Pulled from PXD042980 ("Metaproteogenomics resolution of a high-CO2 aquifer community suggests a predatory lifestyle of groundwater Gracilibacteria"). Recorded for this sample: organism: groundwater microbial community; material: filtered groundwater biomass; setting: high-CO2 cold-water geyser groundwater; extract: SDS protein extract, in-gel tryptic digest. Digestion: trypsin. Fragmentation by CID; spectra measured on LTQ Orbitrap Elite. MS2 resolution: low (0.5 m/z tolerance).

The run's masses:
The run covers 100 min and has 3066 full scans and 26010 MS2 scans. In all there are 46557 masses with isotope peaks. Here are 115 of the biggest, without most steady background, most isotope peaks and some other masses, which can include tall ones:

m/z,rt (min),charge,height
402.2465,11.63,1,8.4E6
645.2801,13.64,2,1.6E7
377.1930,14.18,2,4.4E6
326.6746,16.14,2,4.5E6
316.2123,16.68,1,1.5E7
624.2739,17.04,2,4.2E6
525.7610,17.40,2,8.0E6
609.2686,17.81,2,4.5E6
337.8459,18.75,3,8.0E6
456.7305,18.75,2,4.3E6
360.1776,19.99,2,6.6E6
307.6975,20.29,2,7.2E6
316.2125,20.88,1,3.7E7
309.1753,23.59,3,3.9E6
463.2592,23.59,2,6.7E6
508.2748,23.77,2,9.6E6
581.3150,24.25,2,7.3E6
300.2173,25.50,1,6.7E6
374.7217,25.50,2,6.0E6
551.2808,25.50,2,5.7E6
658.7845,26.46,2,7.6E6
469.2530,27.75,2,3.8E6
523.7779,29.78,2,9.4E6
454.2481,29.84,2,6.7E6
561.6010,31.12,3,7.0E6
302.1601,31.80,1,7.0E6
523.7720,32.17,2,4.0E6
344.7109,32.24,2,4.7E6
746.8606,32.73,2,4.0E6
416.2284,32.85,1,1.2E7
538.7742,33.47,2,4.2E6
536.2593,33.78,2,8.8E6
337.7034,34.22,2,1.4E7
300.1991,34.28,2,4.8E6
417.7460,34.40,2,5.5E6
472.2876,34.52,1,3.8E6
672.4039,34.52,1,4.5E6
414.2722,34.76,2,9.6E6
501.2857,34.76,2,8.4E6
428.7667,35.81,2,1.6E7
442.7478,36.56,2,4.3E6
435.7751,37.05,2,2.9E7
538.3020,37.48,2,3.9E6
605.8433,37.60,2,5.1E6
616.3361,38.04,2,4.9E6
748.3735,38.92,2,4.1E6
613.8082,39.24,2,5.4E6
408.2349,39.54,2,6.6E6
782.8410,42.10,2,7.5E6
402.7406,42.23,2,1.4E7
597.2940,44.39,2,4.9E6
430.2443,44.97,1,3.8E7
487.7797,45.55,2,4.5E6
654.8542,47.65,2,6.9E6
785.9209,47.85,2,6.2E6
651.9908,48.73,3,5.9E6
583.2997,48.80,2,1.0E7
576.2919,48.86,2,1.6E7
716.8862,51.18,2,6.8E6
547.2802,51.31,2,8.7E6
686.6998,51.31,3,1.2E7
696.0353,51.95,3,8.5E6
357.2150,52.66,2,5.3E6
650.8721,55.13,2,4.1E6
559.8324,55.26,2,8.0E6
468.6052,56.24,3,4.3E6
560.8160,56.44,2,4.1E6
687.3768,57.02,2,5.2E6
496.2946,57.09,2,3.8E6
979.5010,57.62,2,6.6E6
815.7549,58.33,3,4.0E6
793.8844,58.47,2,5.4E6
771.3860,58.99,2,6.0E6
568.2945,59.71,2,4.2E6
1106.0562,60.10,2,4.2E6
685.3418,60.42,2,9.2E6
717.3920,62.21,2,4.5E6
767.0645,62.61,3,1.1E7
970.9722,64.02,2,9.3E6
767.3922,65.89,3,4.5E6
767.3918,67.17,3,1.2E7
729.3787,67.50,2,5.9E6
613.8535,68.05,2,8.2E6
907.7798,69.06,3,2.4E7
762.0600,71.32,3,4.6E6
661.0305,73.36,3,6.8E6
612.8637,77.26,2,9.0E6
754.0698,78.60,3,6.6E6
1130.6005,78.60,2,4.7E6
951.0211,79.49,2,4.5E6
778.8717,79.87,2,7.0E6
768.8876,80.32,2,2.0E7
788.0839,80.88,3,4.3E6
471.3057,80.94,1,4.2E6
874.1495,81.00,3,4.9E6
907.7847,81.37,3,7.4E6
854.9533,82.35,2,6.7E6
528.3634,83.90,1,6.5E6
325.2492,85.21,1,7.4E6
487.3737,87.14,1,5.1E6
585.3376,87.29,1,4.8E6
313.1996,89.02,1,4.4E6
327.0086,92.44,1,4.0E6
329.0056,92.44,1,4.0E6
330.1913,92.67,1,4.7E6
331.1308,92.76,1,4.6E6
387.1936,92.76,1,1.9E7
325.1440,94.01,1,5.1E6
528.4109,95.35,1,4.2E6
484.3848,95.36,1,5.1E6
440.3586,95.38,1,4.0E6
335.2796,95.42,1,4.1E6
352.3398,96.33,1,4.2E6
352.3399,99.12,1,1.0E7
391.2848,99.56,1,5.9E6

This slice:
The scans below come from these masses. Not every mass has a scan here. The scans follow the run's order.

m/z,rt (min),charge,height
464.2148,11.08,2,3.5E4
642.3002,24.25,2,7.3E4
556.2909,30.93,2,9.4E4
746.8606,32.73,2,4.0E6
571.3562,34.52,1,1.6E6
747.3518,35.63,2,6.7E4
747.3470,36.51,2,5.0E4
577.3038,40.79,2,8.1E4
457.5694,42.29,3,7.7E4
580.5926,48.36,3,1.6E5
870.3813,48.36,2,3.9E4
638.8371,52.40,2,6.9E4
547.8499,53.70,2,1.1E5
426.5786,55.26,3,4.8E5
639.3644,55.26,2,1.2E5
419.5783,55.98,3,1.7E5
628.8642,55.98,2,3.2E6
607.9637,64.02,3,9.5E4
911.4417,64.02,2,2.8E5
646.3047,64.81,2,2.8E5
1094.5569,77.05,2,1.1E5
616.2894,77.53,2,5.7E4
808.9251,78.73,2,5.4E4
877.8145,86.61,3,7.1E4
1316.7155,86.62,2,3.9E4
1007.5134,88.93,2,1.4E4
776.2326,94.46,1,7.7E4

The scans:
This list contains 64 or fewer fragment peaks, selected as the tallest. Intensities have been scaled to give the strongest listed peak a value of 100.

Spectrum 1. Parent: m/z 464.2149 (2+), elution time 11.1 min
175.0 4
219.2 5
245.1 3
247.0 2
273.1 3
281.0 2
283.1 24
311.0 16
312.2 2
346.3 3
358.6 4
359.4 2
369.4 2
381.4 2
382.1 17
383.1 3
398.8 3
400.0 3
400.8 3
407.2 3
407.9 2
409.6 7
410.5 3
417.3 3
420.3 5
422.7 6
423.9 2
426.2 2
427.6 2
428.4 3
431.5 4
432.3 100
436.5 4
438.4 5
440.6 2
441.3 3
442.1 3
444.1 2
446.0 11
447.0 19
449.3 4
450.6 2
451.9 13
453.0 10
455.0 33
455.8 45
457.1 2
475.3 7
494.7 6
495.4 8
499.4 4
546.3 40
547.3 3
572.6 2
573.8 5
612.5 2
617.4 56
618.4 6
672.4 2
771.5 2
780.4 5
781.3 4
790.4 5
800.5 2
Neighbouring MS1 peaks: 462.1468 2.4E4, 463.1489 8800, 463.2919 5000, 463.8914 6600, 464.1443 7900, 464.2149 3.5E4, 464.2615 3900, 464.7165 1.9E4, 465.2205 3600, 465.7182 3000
Annotated peaks:
- a2, 283.1
- b2, 311.0
- y3, 346.3
- b3, 382.1
- b3 isotope, 383.1
- precursor-H2O 2+, 455.0
- y4, 475.3
- y5, 546.3
- y5 isotope, 547.3
- y6, 617.4
- y6 isotope, 618.4
- y7, 780.4
ID: M[Oxidation]YAAEQAK [almost certain]

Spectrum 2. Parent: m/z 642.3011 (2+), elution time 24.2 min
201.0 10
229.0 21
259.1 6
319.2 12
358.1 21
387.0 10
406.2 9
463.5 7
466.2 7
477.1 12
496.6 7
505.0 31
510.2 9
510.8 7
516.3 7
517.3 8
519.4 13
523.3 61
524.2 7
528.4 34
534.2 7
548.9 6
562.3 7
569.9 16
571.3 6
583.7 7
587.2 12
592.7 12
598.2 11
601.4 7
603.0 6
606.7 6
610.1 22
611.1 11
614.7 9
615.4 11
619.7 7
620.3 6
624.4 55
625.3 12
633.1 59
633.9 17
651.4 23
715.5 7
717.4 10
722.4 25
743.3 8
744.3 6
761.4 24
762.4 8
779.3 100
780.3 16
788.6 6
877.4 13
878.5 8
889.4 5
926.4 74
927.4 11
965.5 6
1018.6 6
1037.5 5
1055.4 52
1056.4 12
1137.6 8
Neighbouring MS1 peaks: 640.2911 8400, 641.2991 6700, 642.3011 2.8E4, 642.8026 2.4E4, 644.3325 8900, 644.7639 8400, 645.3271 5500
Annotated peaks:
- a2 or y2-NH3, 201.0
- b2, 229.0
- y3, 319.2
- b3, 358.1
- y4, 466.2
- a4, 477.1
- b4, 505.0
- y10-H2O 2+, 519.4
- y5, 523.3
- y5 isotope, 524.2
- y10 2+, 528.4
- a5, 534.2
- b5, 562.3
- y11 2+, 592.7
- y6, 651.4
- y7, 722.4
- b7-H2O, 743.3
- b7, 761.4
- y8, 779.3
- y8 isotope, 780.3
- y9, 926.4
- y9 isotope, 927.4
- b9, 965.5
- y10-H2O, 1037.5
- y10, 1055.4
- y10 isotope, 1056.4
- b11, 1137.6
ID: VEEFGAQGM[Oxidation]TAK [almost certain]

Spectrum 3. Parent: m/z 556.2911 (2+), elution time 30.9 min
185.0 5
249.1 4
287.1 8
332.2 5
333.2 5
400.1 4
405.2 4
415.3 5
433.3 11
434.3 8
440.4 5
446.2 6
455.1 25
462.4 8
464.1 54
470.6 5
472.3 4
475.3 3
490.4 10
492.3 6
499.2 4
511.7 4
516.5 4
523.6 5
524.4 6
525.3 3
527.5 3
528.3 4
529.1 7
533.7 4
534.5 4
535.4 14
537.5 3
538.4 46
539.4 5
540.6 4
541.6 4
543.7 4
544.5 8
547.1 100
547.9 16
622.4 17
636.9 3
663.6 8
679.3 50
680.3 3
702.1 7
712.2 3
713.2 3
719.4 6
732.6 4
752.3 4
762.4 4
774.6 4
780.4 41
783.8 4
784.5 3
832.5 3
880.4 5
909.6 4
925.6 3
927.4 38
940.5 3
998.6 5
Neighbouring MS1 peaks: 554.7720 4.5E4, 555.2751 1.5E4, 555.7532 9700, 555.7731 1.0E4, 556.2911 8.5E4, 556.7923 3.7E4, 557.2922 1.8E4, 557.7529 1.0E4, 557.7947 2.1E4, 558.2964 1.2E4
Annotated peaks:
- b3, 332.2
- y3, 333.2
- a4, 405.2
- b4-H2O, 415.3
- b4, 433.3
- y9 2+, 464.1
- b5-H2O, 472.3
- b5, 490.4
- y5, 535.4
- precursor-H2O 2+, 547.1
- y6, 622.4
- y7, 679.3
- y7 isotope, 680.3
- y8, 780.4
- b9, 880.4
- y9, 927.4
- y10, 998.6
ID: IAFTGSTTTGR [almost certain]

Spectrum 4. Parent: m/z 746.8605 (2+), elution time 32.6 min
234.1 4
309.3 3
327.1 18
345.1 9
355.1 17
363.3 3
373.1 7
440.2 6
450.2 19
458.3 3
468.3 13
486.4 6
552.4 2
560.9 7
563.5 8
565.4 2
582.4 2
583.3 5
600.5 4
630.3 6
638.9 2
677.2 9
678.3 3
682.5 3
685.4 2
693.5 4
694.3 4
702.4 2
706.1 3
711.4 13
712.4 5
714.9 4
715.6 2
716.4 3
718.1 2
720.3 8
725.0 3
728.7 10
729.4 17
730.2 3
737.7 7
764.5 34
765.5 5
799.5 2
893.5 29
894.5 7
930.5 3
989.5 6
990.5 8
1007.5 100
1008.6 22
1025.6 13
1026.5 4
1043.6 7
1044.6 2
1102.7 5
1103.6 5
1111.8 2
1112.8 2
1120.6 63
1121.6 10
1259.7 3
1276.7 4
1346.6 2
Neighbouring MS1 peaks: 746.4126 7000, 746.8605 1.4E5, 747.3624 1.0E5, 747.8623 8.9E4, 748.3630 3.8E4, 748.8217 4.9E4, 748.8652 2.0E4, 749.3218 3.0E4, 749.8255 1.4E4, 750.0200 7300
Annotated peaks:
- y2, 234.1
- a4 or y3-H2O, 345.1
- b4-H2O, 355.1
- y3, 363.3
- b4, 373.1
- y4, 450.2
- a5, 458.3
- b5-H2O, 468.3
- b5, 486.4
- y10 2+, 560.9
- y5, 563.5
- b6-H2O, 582.4
- b6-NH3, 583.3
- y12 2+, 638.9
- y6, 677.2
- y6 isotope, 678.3
- y13 2+, 682.5
- b7-H2O, 711.4
- b7, 729.4
- y7, 764.5
- y7 isotope, 765.5
- b8-NH3, 799.5
- y8, 893.5
- y8 isotope, 894.5
- b9, 930.5
- y9-H2O, 989.5
- y9-NH3, 990.5
- y9, 1007.5
- y9 isotope, 1008.6
- b10-H2O, 1025.6
- b10, 1043.6
- b10 isotope, 1044.6
- y10-NH3, 1103.6
- y10, 1120.6
- y10 isotope, 1121.6
- y12, 1276.7
- b13, 1346.6
ID: ESGVINESNLSESK [almost certain]

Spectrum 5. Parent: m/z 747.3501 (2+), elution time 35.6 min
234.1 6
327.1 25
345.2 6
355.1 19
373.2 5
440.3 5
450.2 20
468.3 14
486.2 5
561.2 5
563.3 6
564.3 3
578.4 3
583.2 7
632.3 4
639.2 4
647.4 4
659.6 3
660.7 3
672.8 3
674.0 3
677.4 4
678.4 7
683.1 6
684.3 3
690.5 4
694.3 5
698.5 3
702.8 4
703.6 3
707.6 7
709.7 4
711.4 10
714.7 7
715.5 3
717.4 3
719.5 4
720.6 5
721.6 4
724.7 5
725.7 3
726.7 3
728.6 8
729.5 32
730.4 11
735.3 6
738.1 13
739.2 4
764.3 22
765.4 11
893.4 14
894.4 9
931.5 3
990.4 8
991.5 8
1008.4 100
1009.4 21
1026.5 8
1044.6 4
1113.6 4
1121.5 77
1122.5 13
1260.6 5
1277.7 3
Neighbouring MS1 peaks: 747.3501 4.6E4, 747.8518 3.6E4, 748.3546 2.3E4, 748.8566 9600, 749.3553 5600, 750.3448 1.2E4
Relative to scan 4, this peptide measures about 0.98 Da heavier. Shared peaks include that scan's b5, y2, y4, y5, y6, y7, y8 and y10 2+.
Annotated peaks:
- y2, 234.1
- b4-H2O, 355.1
- b4, 373.2
- y4, 450.2
- b5-H2O, 468.3
- b5, 486.2
- y10 2+, 561.2
- y5, 563.3
- y5 isotope, 564.3
- b6-H2O, 583.2
- y6, 677.4
- precursor-H2O 2+, 738.1
- y7, 764.3
- y7 isotope, 765.4
- y8, 893.4
- y8 isotope, 894.4
- b9, 931.5
- y9-H2O, 990.4
- y9, 1008.4
- y9 isotope, 1009.4
- b10-H2O, 1026.5
- b11-H2O, 1113.6
- y10, 1121.5
- y10 isotope, 1122.5
- y12, 1277.7
ID: ESGVIN[Deamidated]ESNLSESK [about even]; else ESGVINESN[Deamidated]LSESK [about even]

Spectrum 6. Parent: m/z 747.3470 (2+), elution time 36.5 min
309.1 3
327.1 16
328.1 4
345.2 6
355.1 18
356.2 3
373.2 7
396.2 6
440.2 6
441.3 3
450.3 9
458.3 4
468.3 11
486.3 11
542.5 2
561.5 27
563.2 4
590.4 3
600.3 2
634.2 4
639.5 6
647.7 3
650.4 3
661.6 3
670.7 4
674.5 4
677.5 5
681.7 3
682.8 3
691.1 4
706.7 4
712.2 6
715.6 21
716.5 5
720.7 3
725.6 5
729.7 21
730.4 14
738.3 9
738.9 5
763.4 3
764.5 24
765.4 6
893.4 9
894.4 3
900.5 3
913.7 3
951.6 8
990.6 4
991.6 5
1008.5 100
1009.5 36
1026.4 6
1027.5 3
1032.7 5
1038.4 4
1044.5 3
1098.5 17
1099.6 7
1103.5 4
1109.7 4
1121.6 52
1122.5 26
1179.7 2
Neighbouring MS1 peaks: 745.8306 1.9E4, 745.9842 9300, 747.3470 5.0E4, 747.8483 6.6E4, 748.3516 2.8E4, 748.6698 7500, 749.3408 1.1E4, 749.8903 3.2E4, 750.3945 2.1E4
Relative to scan 4, this peptide measures about 0.97 Da heavier. Shared peaks include scan 4's b4, b5, y4, y5, y7 and y8.
Annotated peaks:
- b4-H2O, 355.1
- b4, 373.2
- y4, 450.3
- a5, 458.3
- b5-H2O, 468.3
- b5, 486.3
- y10 2+, 561.5
- y5, 563.2
- b7, 730.4
- precursor-H2O 2+, 738.3
- y7, 764.5
- y7 isotope, 765.4
- y8, 893.4
- y8 isotope, 894.4
- y9, 1008.5
- y9 isotope, 1009.5
- b10-H2O, 1026.4
- b10, 1044.5
- y10, 1121.6
- y10 isotope, 1122.5
ID: ESGVIN[Deamidated]ESNLSESK [highly likely]; else ESGVINESN[Deamidated]LSESK [less likely]

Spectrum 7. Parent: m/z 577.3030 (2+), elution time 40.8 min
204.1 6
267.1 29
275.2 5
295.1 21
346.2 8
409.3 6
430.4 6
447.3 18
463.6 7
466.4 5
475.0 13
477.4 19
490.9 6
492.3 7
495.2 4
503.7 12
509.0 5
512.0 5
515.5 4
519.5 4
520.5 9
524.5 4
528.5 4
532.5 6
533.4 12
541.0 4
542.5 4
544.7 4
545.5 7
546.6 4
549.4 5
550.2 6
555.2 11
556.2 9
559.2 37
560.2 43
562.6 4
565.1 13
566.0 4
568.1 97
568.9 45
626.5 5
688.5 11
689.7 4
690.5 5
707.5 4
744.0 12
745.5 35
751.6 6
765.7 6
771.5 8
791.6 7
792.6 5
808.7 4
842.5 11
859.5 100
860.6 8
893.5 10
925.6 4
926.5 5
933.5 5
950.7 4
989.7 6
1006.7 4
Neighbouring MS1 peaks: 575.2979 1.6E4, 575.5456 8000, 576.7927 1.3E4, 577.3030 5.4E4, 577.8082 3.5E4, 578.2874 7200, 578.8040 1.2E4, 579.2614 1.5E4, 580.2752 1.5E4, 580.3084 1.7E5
Annotated peaks:
- y2, 204.1
- a2, 267.1
- y3, 275.2
- b2, 295.1
- y4, 346.2
- b3, 409.3
- y5, 447.3
- y10 2+, 503.7
- y6-H2O, 542.5
- y6, 560.2
- precursor-H2O 2+, 568.1
- y7, 688.5
- y7 isotope, 689.7
- b6, 707.5
- y8, 745.5
- y9-NH3, 842.5
- y9, 859.5
- y9 isotope, 860.6
- b9-NH3, 933.5
- y10, 1006.7
ID: FFNGQITAAGK [almost certain]

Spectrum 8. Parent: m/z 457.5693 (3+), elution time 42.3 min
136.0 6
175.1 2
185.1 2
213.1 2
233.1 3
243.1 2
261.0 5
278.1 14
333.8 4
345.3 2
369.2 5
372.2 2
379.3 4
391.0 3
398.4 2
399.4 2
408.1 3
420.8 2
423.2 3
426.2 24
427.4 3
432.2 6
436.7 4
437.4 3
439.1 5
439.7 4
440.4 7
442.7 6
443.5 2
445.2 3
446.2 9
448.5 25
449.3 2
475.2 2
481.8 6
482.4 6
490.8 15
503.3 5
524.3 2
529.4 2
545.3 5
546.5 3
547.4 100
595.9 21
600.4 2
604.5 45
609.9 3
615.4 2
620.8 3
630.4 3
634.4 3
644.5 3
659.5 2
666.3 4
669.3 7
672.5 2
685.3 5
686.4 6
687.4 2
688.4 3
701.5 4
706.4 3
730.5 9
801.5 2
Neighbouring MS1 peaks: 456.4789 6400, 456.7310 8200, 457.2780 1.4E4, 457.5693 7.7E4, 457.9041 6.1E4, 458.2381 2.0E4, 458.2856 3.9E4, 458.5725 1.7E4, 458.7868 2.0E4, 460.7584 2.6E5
Annotated peaks:
- b2, 278.1
- y7 2+, 426.2
- y8 2+, 490.8
- y9 2+, 547.4
- y10 2+, 604.5
- b5, 634.4
- y5, 666.3
ID: YNIENAYDKLK [almost certain]

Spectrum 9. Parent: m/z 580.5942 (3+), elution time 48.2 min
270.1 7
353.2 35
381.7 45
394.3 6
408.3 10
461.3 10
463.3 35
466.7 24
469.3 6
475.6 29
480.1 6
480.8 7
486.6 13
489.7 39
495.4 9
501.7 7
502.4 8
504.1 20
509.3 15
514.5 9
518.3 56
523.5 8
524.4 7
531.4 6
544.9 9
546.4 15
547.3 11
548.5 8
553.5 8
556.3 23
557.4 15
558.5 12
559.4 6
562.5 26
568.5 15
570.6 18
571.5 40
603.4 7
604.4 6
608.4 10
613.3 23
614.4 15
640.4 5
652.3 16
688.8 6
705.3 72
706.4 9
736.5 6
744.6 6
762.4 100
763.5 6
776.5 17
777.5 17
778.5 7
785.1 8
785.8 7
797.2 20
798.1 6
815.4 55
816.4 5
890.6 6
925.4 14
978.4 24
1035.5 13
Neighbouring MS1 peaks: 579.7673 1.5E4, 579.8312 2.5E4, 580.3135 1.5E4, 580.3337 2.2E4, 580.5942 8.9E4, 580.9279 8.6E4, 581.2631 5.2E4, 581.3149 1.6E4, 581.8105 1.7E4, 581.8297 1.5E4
Annotated peaks:
- y6 2+ or a4, 353.2
- y7 2+, 381.7
- b8 2+, 408.3
- y4, 461.3
- y8 2+, 463.3
- b9-H2O 2+, 480.8
- b9 2+, 489.7
- a6 or b10-H2O 2+, 509.3
- b10 2+, 518.3
- y9 2+, 544.9
- y5, 608.4
- b12 2+, 640.4
- b7, 652.3
- b13-H2O 2+, 688.8
- y6, 705.3
- y6 isotope, 706.4
- y7, 762.4
- y7 isotope, 763.5
- b8, 815.4
- b8 isotope, 816.4
- y8, 925.4
- b9, 978.4
- b10, 1035.5
ID: DHAGVGDYYGPFDAQK [almost certain]

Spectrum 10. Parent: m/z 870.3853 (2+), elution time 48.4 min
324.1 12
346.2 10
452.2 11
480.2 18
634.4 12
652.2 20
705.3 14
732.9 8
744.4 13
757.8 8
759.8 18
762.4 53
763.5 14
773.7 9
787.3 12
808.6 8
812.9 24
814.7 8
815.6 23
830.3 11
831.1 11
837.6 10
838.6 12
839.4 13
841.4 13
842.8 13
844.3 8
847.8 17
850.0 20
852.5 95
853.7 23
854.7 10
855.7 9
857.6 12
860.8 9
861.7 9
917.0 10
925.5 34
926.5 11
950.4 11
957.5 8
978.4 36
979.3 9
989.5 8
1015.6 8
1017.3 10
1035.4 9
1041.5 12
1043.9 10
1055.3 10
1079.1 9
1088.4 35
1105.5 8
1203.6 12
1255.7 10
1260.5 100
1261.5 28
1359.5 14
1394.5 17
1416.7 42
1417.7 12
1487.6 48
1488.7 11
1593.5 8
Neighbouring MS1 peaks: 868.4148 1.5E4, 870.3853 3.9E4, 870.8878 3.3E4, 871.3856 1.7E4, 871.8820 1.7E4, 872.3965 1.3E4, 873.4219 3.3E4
Same neutral mass as scan 9, in a different charge state and at about the same time. Recurring here: scan 9's b7, b9, b10, y6, y7 and y8.
Annotated peaks:
- b3, 324.1
- y3, 346.2
- a5, 452.2
- b5, 480.2
- b7, 652.2
- y6, 705.3
- y14 2+ or y7-H2O, 744.4
- y7, 762.4
- y7 isotope, 763.5
- a8, 787.3
- y15 2+, 812.9
- y8, 925.5
- y8 isotope, 926.5
- a9, 950.4
- b9, 978.4
- b9 isotope, 979.3
- b10-H2O, 1017.3
- b10, 1035.4
- y9, 1088.4
- y10, 1203.6
- y11, 1260.5
- y11 isotope, 1261.5
- y12, 1359.5
- b13, 1394.5
- y13, 1416.7
- y13 isotope, 1417.7
- y14, 1487.6
- y14 isotope, 1488.7
ID: DHAGVGDYYGPFDAQK [almost certain]

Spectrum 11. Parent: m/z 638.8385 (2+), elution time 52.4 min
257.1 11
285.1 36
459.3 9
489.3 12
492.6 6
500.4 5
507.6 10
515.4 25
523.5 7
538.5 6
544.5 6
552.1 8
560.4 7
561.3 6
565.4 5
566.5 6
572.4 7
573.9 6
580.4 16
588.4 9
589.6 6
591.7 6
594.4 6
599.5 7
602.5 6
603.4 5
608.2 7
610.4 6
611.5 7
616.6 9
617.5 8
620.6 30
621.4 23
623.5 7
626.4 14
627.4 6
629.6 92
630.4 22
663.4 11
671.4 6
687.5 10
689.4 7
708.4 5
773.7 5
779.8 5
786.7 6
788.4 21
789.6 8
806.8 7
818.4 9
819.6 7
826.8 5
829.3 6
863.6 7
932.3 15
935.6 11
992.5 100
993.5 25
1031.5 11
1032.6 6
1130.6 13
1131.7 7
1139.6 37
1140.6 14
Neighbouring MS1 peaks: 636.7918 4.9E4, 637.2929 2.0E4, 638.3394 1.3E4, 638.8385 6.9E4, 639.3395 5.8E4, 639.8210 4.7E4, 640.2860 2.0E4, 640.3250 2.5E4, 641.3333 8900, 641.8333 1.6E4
Annotated peaks:
- a2, 257.1
- b2, 285.1
- y4, 459.3
- b4, 489.3
- b5-H2O, 572.4
- y5, 588.4
- precursor-H2O 2+, 629.6
- b6-H2O, 671.4
- y6, 687.5
- b6, 689.4
- y7, 788.4
- y7 isotope, 789.6
- b7, 818.4
- y8, 935.6
- y9, 992.5
- y9 isotope, 993.5
- b9, 1031.5
- b9 isotope, 1032.6
- b10, 1130.6
- b10 isotope, 1131.7
- y10, 1139.6
- y10 isotope, 1140.6
ID: HFGFTVENVVK [almost certain]

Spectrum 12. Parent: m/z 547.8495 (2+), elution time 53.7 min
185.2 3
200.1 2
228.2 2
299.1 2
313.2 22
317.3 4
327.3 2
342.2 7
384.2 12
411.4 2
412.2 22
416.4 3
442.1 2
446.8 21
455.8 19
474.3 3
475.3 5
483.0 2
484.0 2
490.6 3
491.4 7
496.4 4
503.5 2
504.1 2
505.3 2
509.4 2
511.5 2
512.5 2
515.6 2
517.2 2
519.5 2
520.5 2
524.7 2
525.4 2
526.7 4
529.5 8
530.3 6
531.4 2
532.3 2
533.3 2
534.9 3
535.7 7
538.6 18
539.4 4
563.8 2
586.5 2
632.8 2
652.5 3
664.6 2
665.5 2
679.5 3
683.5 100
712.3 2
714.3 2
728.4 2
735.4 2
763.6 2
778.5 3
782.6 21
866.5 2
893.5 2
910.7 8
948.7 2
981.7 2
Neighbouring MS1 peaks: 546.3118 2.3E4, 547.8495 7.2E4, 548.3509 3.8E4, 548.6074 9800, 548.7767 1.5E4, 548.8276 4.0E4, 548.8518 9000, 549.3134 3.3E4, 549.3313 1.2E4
Annotated peaks:
- b2, 185.2
- b3, 313.2
- y3, 317.3
- y7 2+, 342.2
- a4, 384.2
- b4, 412.2
- y4, 416.4
- y9 2+, 455.8
- b5, 509.4
- y5, 529.5
- y6, 586.5
- b7, 679.5
- y7, 683.5
- b8, 778.5
- y8, 782.6
- y9-NH3, 893.5
- y9, 910.7
- b10, 948.7
ID: LAQVPGIVGIK [almost certain]

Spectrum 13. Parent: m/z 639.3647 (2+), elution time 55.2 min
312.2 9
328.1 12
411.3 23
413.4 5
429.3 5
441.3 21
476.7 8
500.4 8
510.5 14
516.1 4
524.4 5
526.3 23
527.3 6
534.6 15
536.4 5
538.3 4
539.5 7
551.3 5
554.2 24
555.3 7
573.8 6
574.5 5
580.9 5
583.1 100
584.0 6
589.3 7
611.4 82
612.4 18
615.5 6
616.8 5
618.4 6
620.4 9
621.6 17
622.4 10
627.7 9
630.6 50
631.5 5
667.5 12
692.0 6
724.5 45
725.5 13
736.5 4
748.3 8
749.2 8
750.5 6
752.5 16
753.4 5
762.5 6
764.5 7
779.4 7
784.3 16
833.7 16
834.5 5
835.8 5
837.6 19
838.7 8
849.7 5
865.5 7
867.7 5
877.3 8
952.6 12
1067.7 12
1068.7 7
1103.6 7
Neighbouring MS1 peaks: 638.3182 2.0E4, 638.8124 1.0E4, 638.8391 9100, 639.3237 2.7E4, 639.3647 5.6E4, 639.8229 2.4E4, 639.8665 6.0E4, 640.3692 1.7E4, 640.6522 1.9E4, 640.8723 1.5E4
Annotated peaks:
- y2, 312.2
- y3, 411.3
- y4, 510.5
- y9 2+, 534.6
- b5-H2O, 536.4
- b5, 554.2
- b5 isotope, 555.3
- y10 2+, 583.1
- y5, 611.4
- y5 isotope, 612.4
- precursor-H2O 2+, 630.6
- b6, 667.5
- y6, 724.5
- y6 isotope, 725.5
- b7-H2O, 750.5
- b8, 867.7
- y8, 952.6
- y9, 1067.7
- y9 isotope, 1068.7
- b10, 1103.6
ID: LPDLDITVVHR [highly likely]

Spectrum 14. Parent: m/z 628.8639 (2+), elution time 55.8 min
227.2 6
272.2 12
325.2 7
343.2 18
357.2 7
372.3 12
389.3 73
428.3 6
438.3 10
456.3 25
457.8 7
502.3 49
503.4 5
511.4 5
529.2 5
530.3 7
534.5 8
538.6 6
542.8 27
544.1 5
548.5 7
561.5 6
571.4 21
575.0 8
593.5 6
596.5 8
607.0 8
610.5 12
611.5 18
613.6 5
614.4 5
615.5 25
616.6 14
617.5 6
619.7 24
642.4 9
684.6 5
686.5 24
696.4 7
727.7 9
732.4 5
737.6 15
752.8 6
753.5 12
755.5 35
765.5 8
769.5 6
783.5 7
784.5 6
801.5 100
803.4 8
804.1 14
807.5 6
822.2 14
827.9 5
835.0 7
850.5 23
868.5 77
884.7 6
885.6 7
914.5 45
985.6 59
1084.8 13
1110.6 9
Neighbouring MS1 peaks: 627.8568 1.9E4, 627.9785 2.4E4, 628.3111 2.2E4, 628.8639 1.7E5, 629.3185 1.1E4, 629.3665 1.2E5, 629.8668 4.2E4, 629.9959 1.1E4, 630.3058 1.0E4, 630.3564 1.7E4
Annotated peaks:
- b3, 272.2
- b4-H2O, 325.2
- b4, 343.2
- y3-NH3, 372.3
- y3, 389.3
- a5, 428.3
- b5-H2O, 438.3
- b5, 456.3
- y8 2+, 457.8
- y4, 502.3
- y4 isotope, 503.4
- y10 2+, 542.8
- b6, 571.4
- a7, 614.4
- y5, 615.5
- precursor-H2O 2+, 619.7
- b7, 642.4
- y6, 686.5
- b8, 755.5
- y7-H2O, 783.5
- y7, 801.5
- b9-H2O, 850.5
- b9, 868.5
- y8, 914.5
- y9, 985.6
- y10, 1084.8
- b11, 1110.6
ID: TAVAIDAIINQK [almost certain]

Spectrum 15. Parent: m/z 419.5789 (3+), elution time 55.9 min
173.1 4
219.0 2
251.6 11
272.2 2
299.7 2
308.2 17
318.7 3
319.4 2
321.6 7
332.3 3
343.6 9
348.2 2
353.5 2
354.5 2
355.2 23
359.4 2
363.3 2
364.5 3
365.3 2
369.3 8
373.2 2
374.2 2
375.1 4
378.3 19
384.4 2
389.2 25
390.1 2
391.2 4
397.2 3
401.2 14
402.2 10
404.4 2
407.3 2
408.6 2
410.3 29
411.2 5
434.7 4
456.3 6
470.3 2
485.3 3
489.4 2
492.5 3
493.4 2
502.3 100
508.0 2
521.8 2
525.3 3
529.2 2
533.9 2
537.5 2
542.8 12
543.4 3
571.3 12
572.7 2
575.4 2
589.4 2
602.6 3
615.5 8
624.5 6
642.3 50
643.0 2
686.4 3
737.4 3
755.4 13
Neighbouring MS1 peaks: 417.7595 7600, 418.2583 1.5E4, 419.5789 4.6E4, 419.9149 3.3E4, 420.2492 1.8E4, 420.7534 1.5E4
The same neutral mass as scan 14, in a different charge state and at about the same time. The peaks in common include that scan's b6, b7, b8, y3, y4, y5, y6 and y10 2+.
Annotated peaks:
- b2, 173.1
- y4 2+, 251.6
- y5 2+, 308.2
- y6 2+, 343.6
- b8-H2O 2+, 369.3
- b8 2+, 378.3
- y3, 389.2
- y3 isotope, 390.1
- y7 2+, 401.2
- b5, 456.3
- y4, 502.3
- y10 2+, 542.8
- b6, 571.3
- y5, 615.5
- b7, 642.3
- y6, 686.4
- b8, 755.4
ID: TAVAIDAIINQK [almost certain]

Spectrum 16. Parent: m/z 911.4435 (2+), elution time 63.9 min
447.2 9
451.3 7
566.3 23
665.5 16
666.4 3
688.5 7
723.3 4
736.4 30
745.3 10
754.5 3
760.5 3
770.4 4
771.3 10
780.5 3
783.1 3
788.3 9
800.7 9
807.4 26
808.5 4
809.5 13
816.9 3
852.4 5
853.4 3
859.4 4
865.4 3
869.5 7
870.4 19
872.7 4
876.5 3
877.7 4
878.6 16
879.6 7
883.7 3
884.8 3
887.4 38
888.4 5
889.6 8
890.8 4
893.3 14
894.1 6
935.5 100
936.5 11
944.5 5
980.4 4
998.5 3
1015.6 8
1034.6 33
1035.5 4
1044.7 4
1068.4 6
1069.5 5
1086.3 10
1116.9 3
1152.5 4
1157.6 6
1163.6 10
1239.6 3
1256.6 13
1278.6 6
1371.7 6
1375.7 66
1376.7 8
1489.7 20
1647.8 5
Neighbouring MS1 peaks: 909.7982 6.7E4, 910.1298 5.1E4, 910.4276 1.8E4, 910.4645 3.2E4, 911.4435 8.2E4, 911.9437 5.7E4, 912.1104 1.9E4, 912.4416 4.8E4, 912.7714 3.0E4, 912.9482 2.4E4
Annotated peaks:
- b4, 447.2
- y3, 451.3
- y4, 566.3
- y5, 665.5
- y5 isotope, 666.4
- y13 2+, 688.5
- y6, 736.4
- y14 2+, 745.3
- b7-H2O, 770.4
- b7-NH3, 771.3
- b7, 788.3
- y15-H2O 2+, 800.7
- y7, 807.4
- y7 isotope, 808.5
- y15 2+, 809.5
- a8, 859.4
- b8-H2O, 869.5
- b8-NH3, 870.4
- y8, 878.6
- y8 isotope, 879.6
- b8, 887.4
- b8 isotope, 888.4
- y9, 935.5
- y9 isotope, 936.5
- b9, 944.5
- b10-NH3, 998.5
- b10, 1015.6
- y10, 1034.6
- y10 isotope, 1035.5
- b11-H2O, 1068.4
- b12, 1157.6
- y11, 1163.6
- b13-NH3, 1239.6
- b13, 1256.6
- y12, 1278.6
- b14, 1371.7
- y13, 1375.7
- y13 isotope, 1376.7
- y14, 1489.7
- b16, 1647.8
ID: GFQNPDEVGAAAVDYLR [almost certain]

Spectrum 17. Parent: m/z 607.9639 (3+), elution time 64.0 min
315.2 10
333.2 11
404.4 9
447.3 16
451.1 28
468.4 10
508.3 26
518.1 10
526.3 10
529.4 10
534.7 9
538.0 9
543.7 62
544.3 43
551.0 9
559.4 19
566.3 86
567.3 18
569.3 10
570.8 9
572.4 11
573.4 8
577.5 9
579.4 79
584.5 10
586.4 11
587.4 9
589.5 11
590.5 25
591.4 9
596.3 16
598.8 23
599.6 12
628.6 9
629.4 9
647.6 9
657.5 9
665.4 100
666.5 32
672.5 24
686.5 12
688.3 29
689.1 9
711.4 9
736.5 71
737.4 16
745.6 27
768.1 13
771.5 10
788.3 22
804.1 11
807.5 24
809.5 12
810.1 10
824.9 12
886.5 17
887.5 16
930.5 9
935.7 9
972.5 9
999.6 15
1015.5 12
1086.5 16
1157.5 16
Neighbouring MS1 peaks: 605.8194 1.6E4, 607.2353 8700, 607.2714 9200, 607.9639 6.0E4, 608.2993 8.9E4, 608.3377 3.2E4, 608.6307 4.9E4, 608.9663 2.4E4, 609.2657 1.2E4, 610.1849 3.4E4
Same neutral mass as scan 16, at another charge and at about the same time. The peaks in common include that scan's y4, y5, y6, y7, y9, y13 2+, y14 2+ and y15 2+.
Annotated peaks:
- b3-H2O, 315.2
- b3, 333.2
- y7 2+, 404.4
- b4, 447.3
- y3, 451.1
- y9 2+, 468.4
- b10 2+, 508.3
- y10 2+, 518.1
- b5-H2O, 526.3
- b11 2+, 543.7
- b5, 544.3
- y4, 566.3
- y4 isotope, 567.3
- b12 2+, 579.4
- y5, 665.4
- y5 isotope, 666.5
- b14 2+, 686.5
- y13 2+, 688.3
- y6, 736.5
- y6 isotope, 737.4
- y14 2+, 745.6
- b15 2+, 768.1
- b7, 788.3
- y7, 807.5
- y15 2+, 809.5
- y9, 935.7
- b10, 1015.5
- b11, 1086.5
- b12, 1157.5
ID: GFQNPDEVGAAAVDYLR [almost certain]

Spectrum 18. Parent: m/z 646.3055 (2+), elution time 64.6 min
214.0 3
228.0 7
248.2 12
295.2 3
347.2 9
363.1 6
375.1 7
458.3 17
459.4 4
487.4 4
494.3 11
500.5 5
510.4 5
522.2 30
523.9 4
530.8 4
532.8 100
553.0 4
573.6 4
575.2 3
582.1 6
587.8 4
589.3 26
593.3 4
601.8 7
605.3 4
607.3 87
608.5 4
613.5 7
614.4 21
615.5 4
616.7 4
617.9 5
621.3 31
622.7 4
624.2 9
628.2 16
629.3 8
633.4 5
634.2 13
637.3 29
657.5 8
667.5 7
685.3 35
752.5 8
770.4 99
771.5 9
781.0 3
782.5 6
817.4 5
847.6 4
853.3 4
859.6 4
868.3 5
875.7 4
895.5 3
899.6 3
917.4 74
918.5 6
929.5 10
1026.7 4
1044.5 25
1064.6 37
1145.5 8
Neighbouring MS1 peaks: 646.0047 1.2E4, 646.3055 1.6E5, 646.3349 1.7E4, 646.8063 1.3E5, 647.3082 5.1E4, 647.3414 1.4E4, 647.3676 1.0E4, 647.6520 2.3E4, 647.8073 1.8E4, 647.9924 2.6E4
Annotated peaks:
- b3, 228.0
- y2, 248.2
- a4, 347.2
- y3, 363.1
- b4, 375.1
- a5, 494.3
- y4, 510.4
- b5, 522.2
- y8 2+, 532.8
- y5-H2O or y9 2+, 589.3
- y5, 607.3
- y5 isotope, 608.5
- y10 2+, 617.9
- precursor-H2O 2+, 637.3
- b6-H2O, 667.5
- b6, 685.3
- y6, 770.4
- y6 isotope, 771.5
- b7, 782.5
- y7, 917.4
- y7 isotope, 918.5
- b8, 929.5
- b9, 1044.5
- y8, 1064.6
- b10, 1145.5
ID: GGIFM[Oxidation]YPFDTK [almost certain]

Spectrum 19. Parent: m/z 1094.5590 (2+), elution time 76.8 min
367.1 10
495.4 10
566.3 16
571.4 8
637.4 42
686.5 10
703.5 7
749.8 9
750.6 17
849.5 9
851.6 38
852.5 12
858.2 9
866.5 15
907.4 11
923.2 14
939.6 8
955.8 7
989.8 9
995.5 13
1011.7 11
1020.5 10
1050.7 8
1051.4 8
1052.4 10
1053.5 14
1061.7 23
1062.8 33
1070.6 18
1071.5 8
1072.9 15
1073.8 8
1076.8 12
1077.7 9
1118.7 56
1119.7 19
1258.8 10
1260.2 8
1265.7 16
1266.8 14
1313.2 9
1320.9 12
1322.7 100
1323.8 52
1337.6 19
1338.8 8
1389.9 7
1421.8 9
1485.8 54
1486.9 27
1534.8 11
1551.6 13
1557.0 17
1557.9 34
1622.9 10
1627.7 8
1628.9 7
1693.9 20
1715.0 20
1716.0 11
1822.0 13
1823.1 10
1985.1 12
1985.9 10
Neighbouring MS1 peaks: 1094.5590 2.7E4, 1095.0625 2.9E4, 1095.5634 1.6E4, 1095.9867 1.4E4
Annotated peaks: nothing assigned
ID: no confident match

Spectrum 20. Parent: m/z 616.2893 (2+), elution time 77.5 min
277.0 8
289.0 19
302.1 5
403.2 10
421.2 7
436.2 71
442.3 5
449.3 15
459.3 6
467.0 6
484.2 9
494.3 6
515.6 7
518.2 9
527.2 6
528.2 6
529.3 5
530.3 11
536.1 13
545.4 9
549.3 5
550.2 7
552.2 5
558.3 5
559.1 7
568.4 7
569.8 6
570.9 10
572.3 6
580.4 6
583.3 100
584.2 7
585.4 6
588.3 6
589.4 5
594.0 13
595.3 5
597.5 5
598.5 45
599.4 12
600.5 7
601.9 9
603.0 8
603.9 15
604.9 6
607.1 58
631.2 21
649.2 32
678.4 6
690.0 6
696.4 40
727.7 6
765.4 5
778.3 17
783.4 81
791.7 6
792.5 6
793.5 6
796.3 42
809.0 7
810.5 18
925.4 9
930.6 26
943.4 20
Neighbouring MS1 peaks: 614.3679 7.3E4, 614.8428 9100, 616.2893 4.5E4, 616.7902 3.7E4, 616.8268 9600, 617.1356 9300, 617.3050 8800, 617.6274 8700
Annotated peaks:
- y3, 289.0
- b3, 302.1
- a4, 421.2
- y4, 436.2
- b4, 449.3
- b5-H2O, 518.2
- y9 2+, 530.3
- b5, 536.1
- y5, 583.3
- y5 isotope, 584.2
- precursor-H2O 2+, 607.1
- b6-H2O, 631.2
- b6, 649.2
- y6-H2O, 678.4
- y6, 696.4
- y7-H2O, 765.4
- b7-H2O, 778.3
- y7, 783.4
- b7, 796.3
- b8-H2O, 925.4
- y8, 930.6
- b8, 943.4
ID: GDEFSLFFGGR [almost certain]

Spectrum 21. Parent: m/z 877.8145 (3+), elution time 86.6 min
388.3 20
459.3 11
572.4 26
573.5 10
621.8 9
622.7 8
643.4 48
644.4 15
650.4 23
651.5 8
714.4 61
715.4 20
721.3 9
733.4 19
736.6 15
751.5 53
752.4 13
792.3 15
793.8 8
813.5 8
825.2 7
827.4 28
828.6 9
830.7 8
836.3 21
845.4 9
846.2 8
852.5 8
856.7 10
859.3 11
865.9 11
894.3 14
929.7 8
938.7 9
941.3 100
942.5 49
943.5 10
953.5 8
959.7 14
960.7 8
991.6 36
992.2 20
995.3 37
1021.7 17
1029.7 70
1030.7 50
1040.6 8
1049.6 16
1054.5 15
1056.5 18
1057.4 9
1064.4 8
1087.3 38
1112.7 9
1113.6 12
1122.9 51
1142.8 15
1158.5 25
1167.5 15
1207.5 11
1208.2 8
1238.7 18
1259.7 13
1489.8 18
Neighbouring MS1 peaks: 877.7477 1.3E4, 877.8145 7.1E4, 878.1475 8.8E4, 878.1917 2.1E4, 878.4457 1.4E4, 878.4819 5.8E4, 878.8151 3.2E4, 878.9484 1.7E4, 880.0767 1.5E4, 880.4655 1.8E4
Annotated peaks:
- y4, 388.3
- y5, 459.3
- y6, 572.4
- y6 isotope, 573.5
- y7, 643.4
- y7 isotope, 644.4
- b5, 650.4
- b5 isotope, 651.5
- y8, 714.4
- y8 isotope, 715.4
- b6-H2O, 733.4
- b13-H2O 2+, 736.6
- b6, 751.5
- b6 isotope, 752.4
- y16 2+, 792.3
- b15 2+, 845.4
- y19 2+, 941.3
- y10, 942.5
- y10 isotope, 943.5
- b17 2+, 959.7
- y20 2+, 991.6
- b18 2+, 995.3
- y11, 1029.7
- b9, 1049.6
- y21 2+, 1056.5
- b20 2+, 1087.3
- y22 2+, 1112.7
- b21-H2O 2+, 1113.6
- b21 2+, 1122.9
- y12, 1142.8
- b22 2+, 1158.5
- b11, 1259.7
- b13, 1489.8
ID: LFFLETPSNPLTEISDIAAIAAVAK [almost certain]

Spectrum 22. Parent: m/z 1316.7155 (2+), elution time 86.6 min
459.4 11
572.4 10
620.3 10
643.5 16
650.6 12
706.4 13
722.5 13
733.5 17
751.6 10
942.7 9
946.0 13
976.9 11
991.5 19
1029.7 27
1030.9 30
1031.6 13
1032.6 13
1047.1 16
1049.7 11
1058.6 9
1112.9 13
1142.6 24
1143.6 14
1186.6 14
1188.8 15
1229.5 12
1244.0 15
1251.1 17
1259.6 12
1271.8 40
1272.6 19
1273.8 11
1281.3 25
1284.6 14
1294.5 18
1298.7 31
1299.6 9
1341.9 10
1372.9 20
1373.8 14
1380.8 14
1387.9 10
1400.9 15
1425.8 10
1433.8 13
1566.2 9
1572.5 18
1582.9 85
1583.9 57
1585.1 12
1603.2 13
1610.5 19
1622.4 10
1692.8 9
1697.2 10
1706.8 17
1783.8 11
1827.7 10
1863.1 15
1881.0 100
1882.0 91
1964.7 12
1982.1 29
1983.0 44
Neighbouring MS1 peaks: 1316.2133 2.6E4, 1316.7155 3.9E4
Annotated peaks:
- y5, 459.4
- y6, 572.4
- y7, 643.5
- b6-H2O, 733.5
- y10, 942.7
- y11, 1029.7
- b9-H2O, 1031.6
- b9-NH3, 1032.6
- y22 2+, 1112.9
- y12, 1142.6
- y12 isotope, 1143.6
- b11, 1259.6
- y13, 1271.8
- y13 isotope, 1272.6
- y14, 1372.9
- y14 isotope, 1373.8
- y16, 1582.9
- y16 isotope, 1583.9
- y19-H2O, 1863.1
- y19, 1881.0
- y19 isotope, 1882.0
- y20, 1982.1
- y20 isotope, 1983.0
ID: LFFLETPSNPLTEISDIAAIAAVAK picked at isotope +1 [almost certain]

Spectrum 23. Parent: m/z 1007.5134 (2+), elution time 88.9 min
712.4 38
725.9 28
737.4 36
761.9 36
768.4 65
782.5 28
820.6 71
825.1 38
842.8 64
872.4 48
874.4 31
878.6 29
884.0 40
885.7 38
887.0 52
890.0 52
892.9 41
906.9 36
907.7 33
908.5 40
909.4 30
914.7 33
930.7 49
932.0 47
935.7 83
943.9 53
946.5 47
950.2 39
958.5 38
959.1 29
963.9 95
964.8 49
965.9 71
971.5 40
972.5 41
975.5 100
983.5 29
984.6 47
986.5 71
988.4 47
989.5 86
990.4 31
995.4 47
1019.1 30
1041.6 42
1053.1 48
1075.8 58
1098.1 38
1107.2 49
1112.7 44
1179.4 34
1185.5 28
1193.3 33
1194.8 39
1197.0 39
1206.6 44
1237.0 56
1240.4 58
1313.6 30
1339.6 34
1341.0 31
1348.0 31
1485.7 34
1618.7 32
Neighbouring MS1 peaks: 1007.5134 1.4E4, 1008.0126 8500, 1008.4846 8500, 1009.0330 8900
Annotated peaks: nothing assigned
ID: unidentified

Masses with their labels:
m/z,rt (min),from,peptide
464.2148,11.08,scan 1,M[Oxidation]YAAEQAK
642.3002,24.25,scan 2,VEEFGAQGM[Oxidation]TAK
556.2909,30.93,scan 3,IAFTGSTTTGR
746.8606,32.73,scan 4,ESGVINESNLSESK
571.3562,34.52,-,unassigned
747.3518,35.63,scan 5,ESGVIN[Deamidated]ESNLSESK (site uncertain)
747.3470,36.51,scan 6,ESGVIN[Deamidated]ESNLSESK (site uncertain)
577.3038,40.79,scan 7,FFNGQITAAGK
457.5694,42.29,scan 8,YNIENAYDKLK
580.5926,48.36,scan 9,DHAGVGDYYGPFDAQK
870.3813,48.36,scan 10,DHAGVGDYYGPFDAQK
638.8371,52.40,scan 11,HFGFTVENVVK
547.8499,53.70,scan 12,LAQVPGIVGIK
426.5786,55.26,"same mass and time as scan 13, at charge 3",LPDLDITVVHR
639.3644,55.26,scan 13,LPDLDITVVHR
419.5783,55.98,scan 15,TAVAIDAIINQK
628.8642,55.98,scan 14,TAVAIDAIINQK
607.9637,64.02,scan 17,GFQNPDEVGAAAVDYLR
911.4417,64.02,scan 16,GFQNPDEVGAAAVDYLR
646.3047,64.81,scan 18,GGIFM[Oxidation]YPFDTK
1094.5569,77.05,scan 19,unassigned
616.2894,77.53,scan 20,GDEFSLFFGGR
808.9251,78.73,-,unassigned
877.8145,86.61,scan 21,LFFLETPSNPLTEISDIAAIAAVAK
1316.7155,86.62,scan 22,LFFLETPSNPLTEISDIAAIAAVAK picked at isotope +1
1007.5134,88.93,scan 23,unassigned
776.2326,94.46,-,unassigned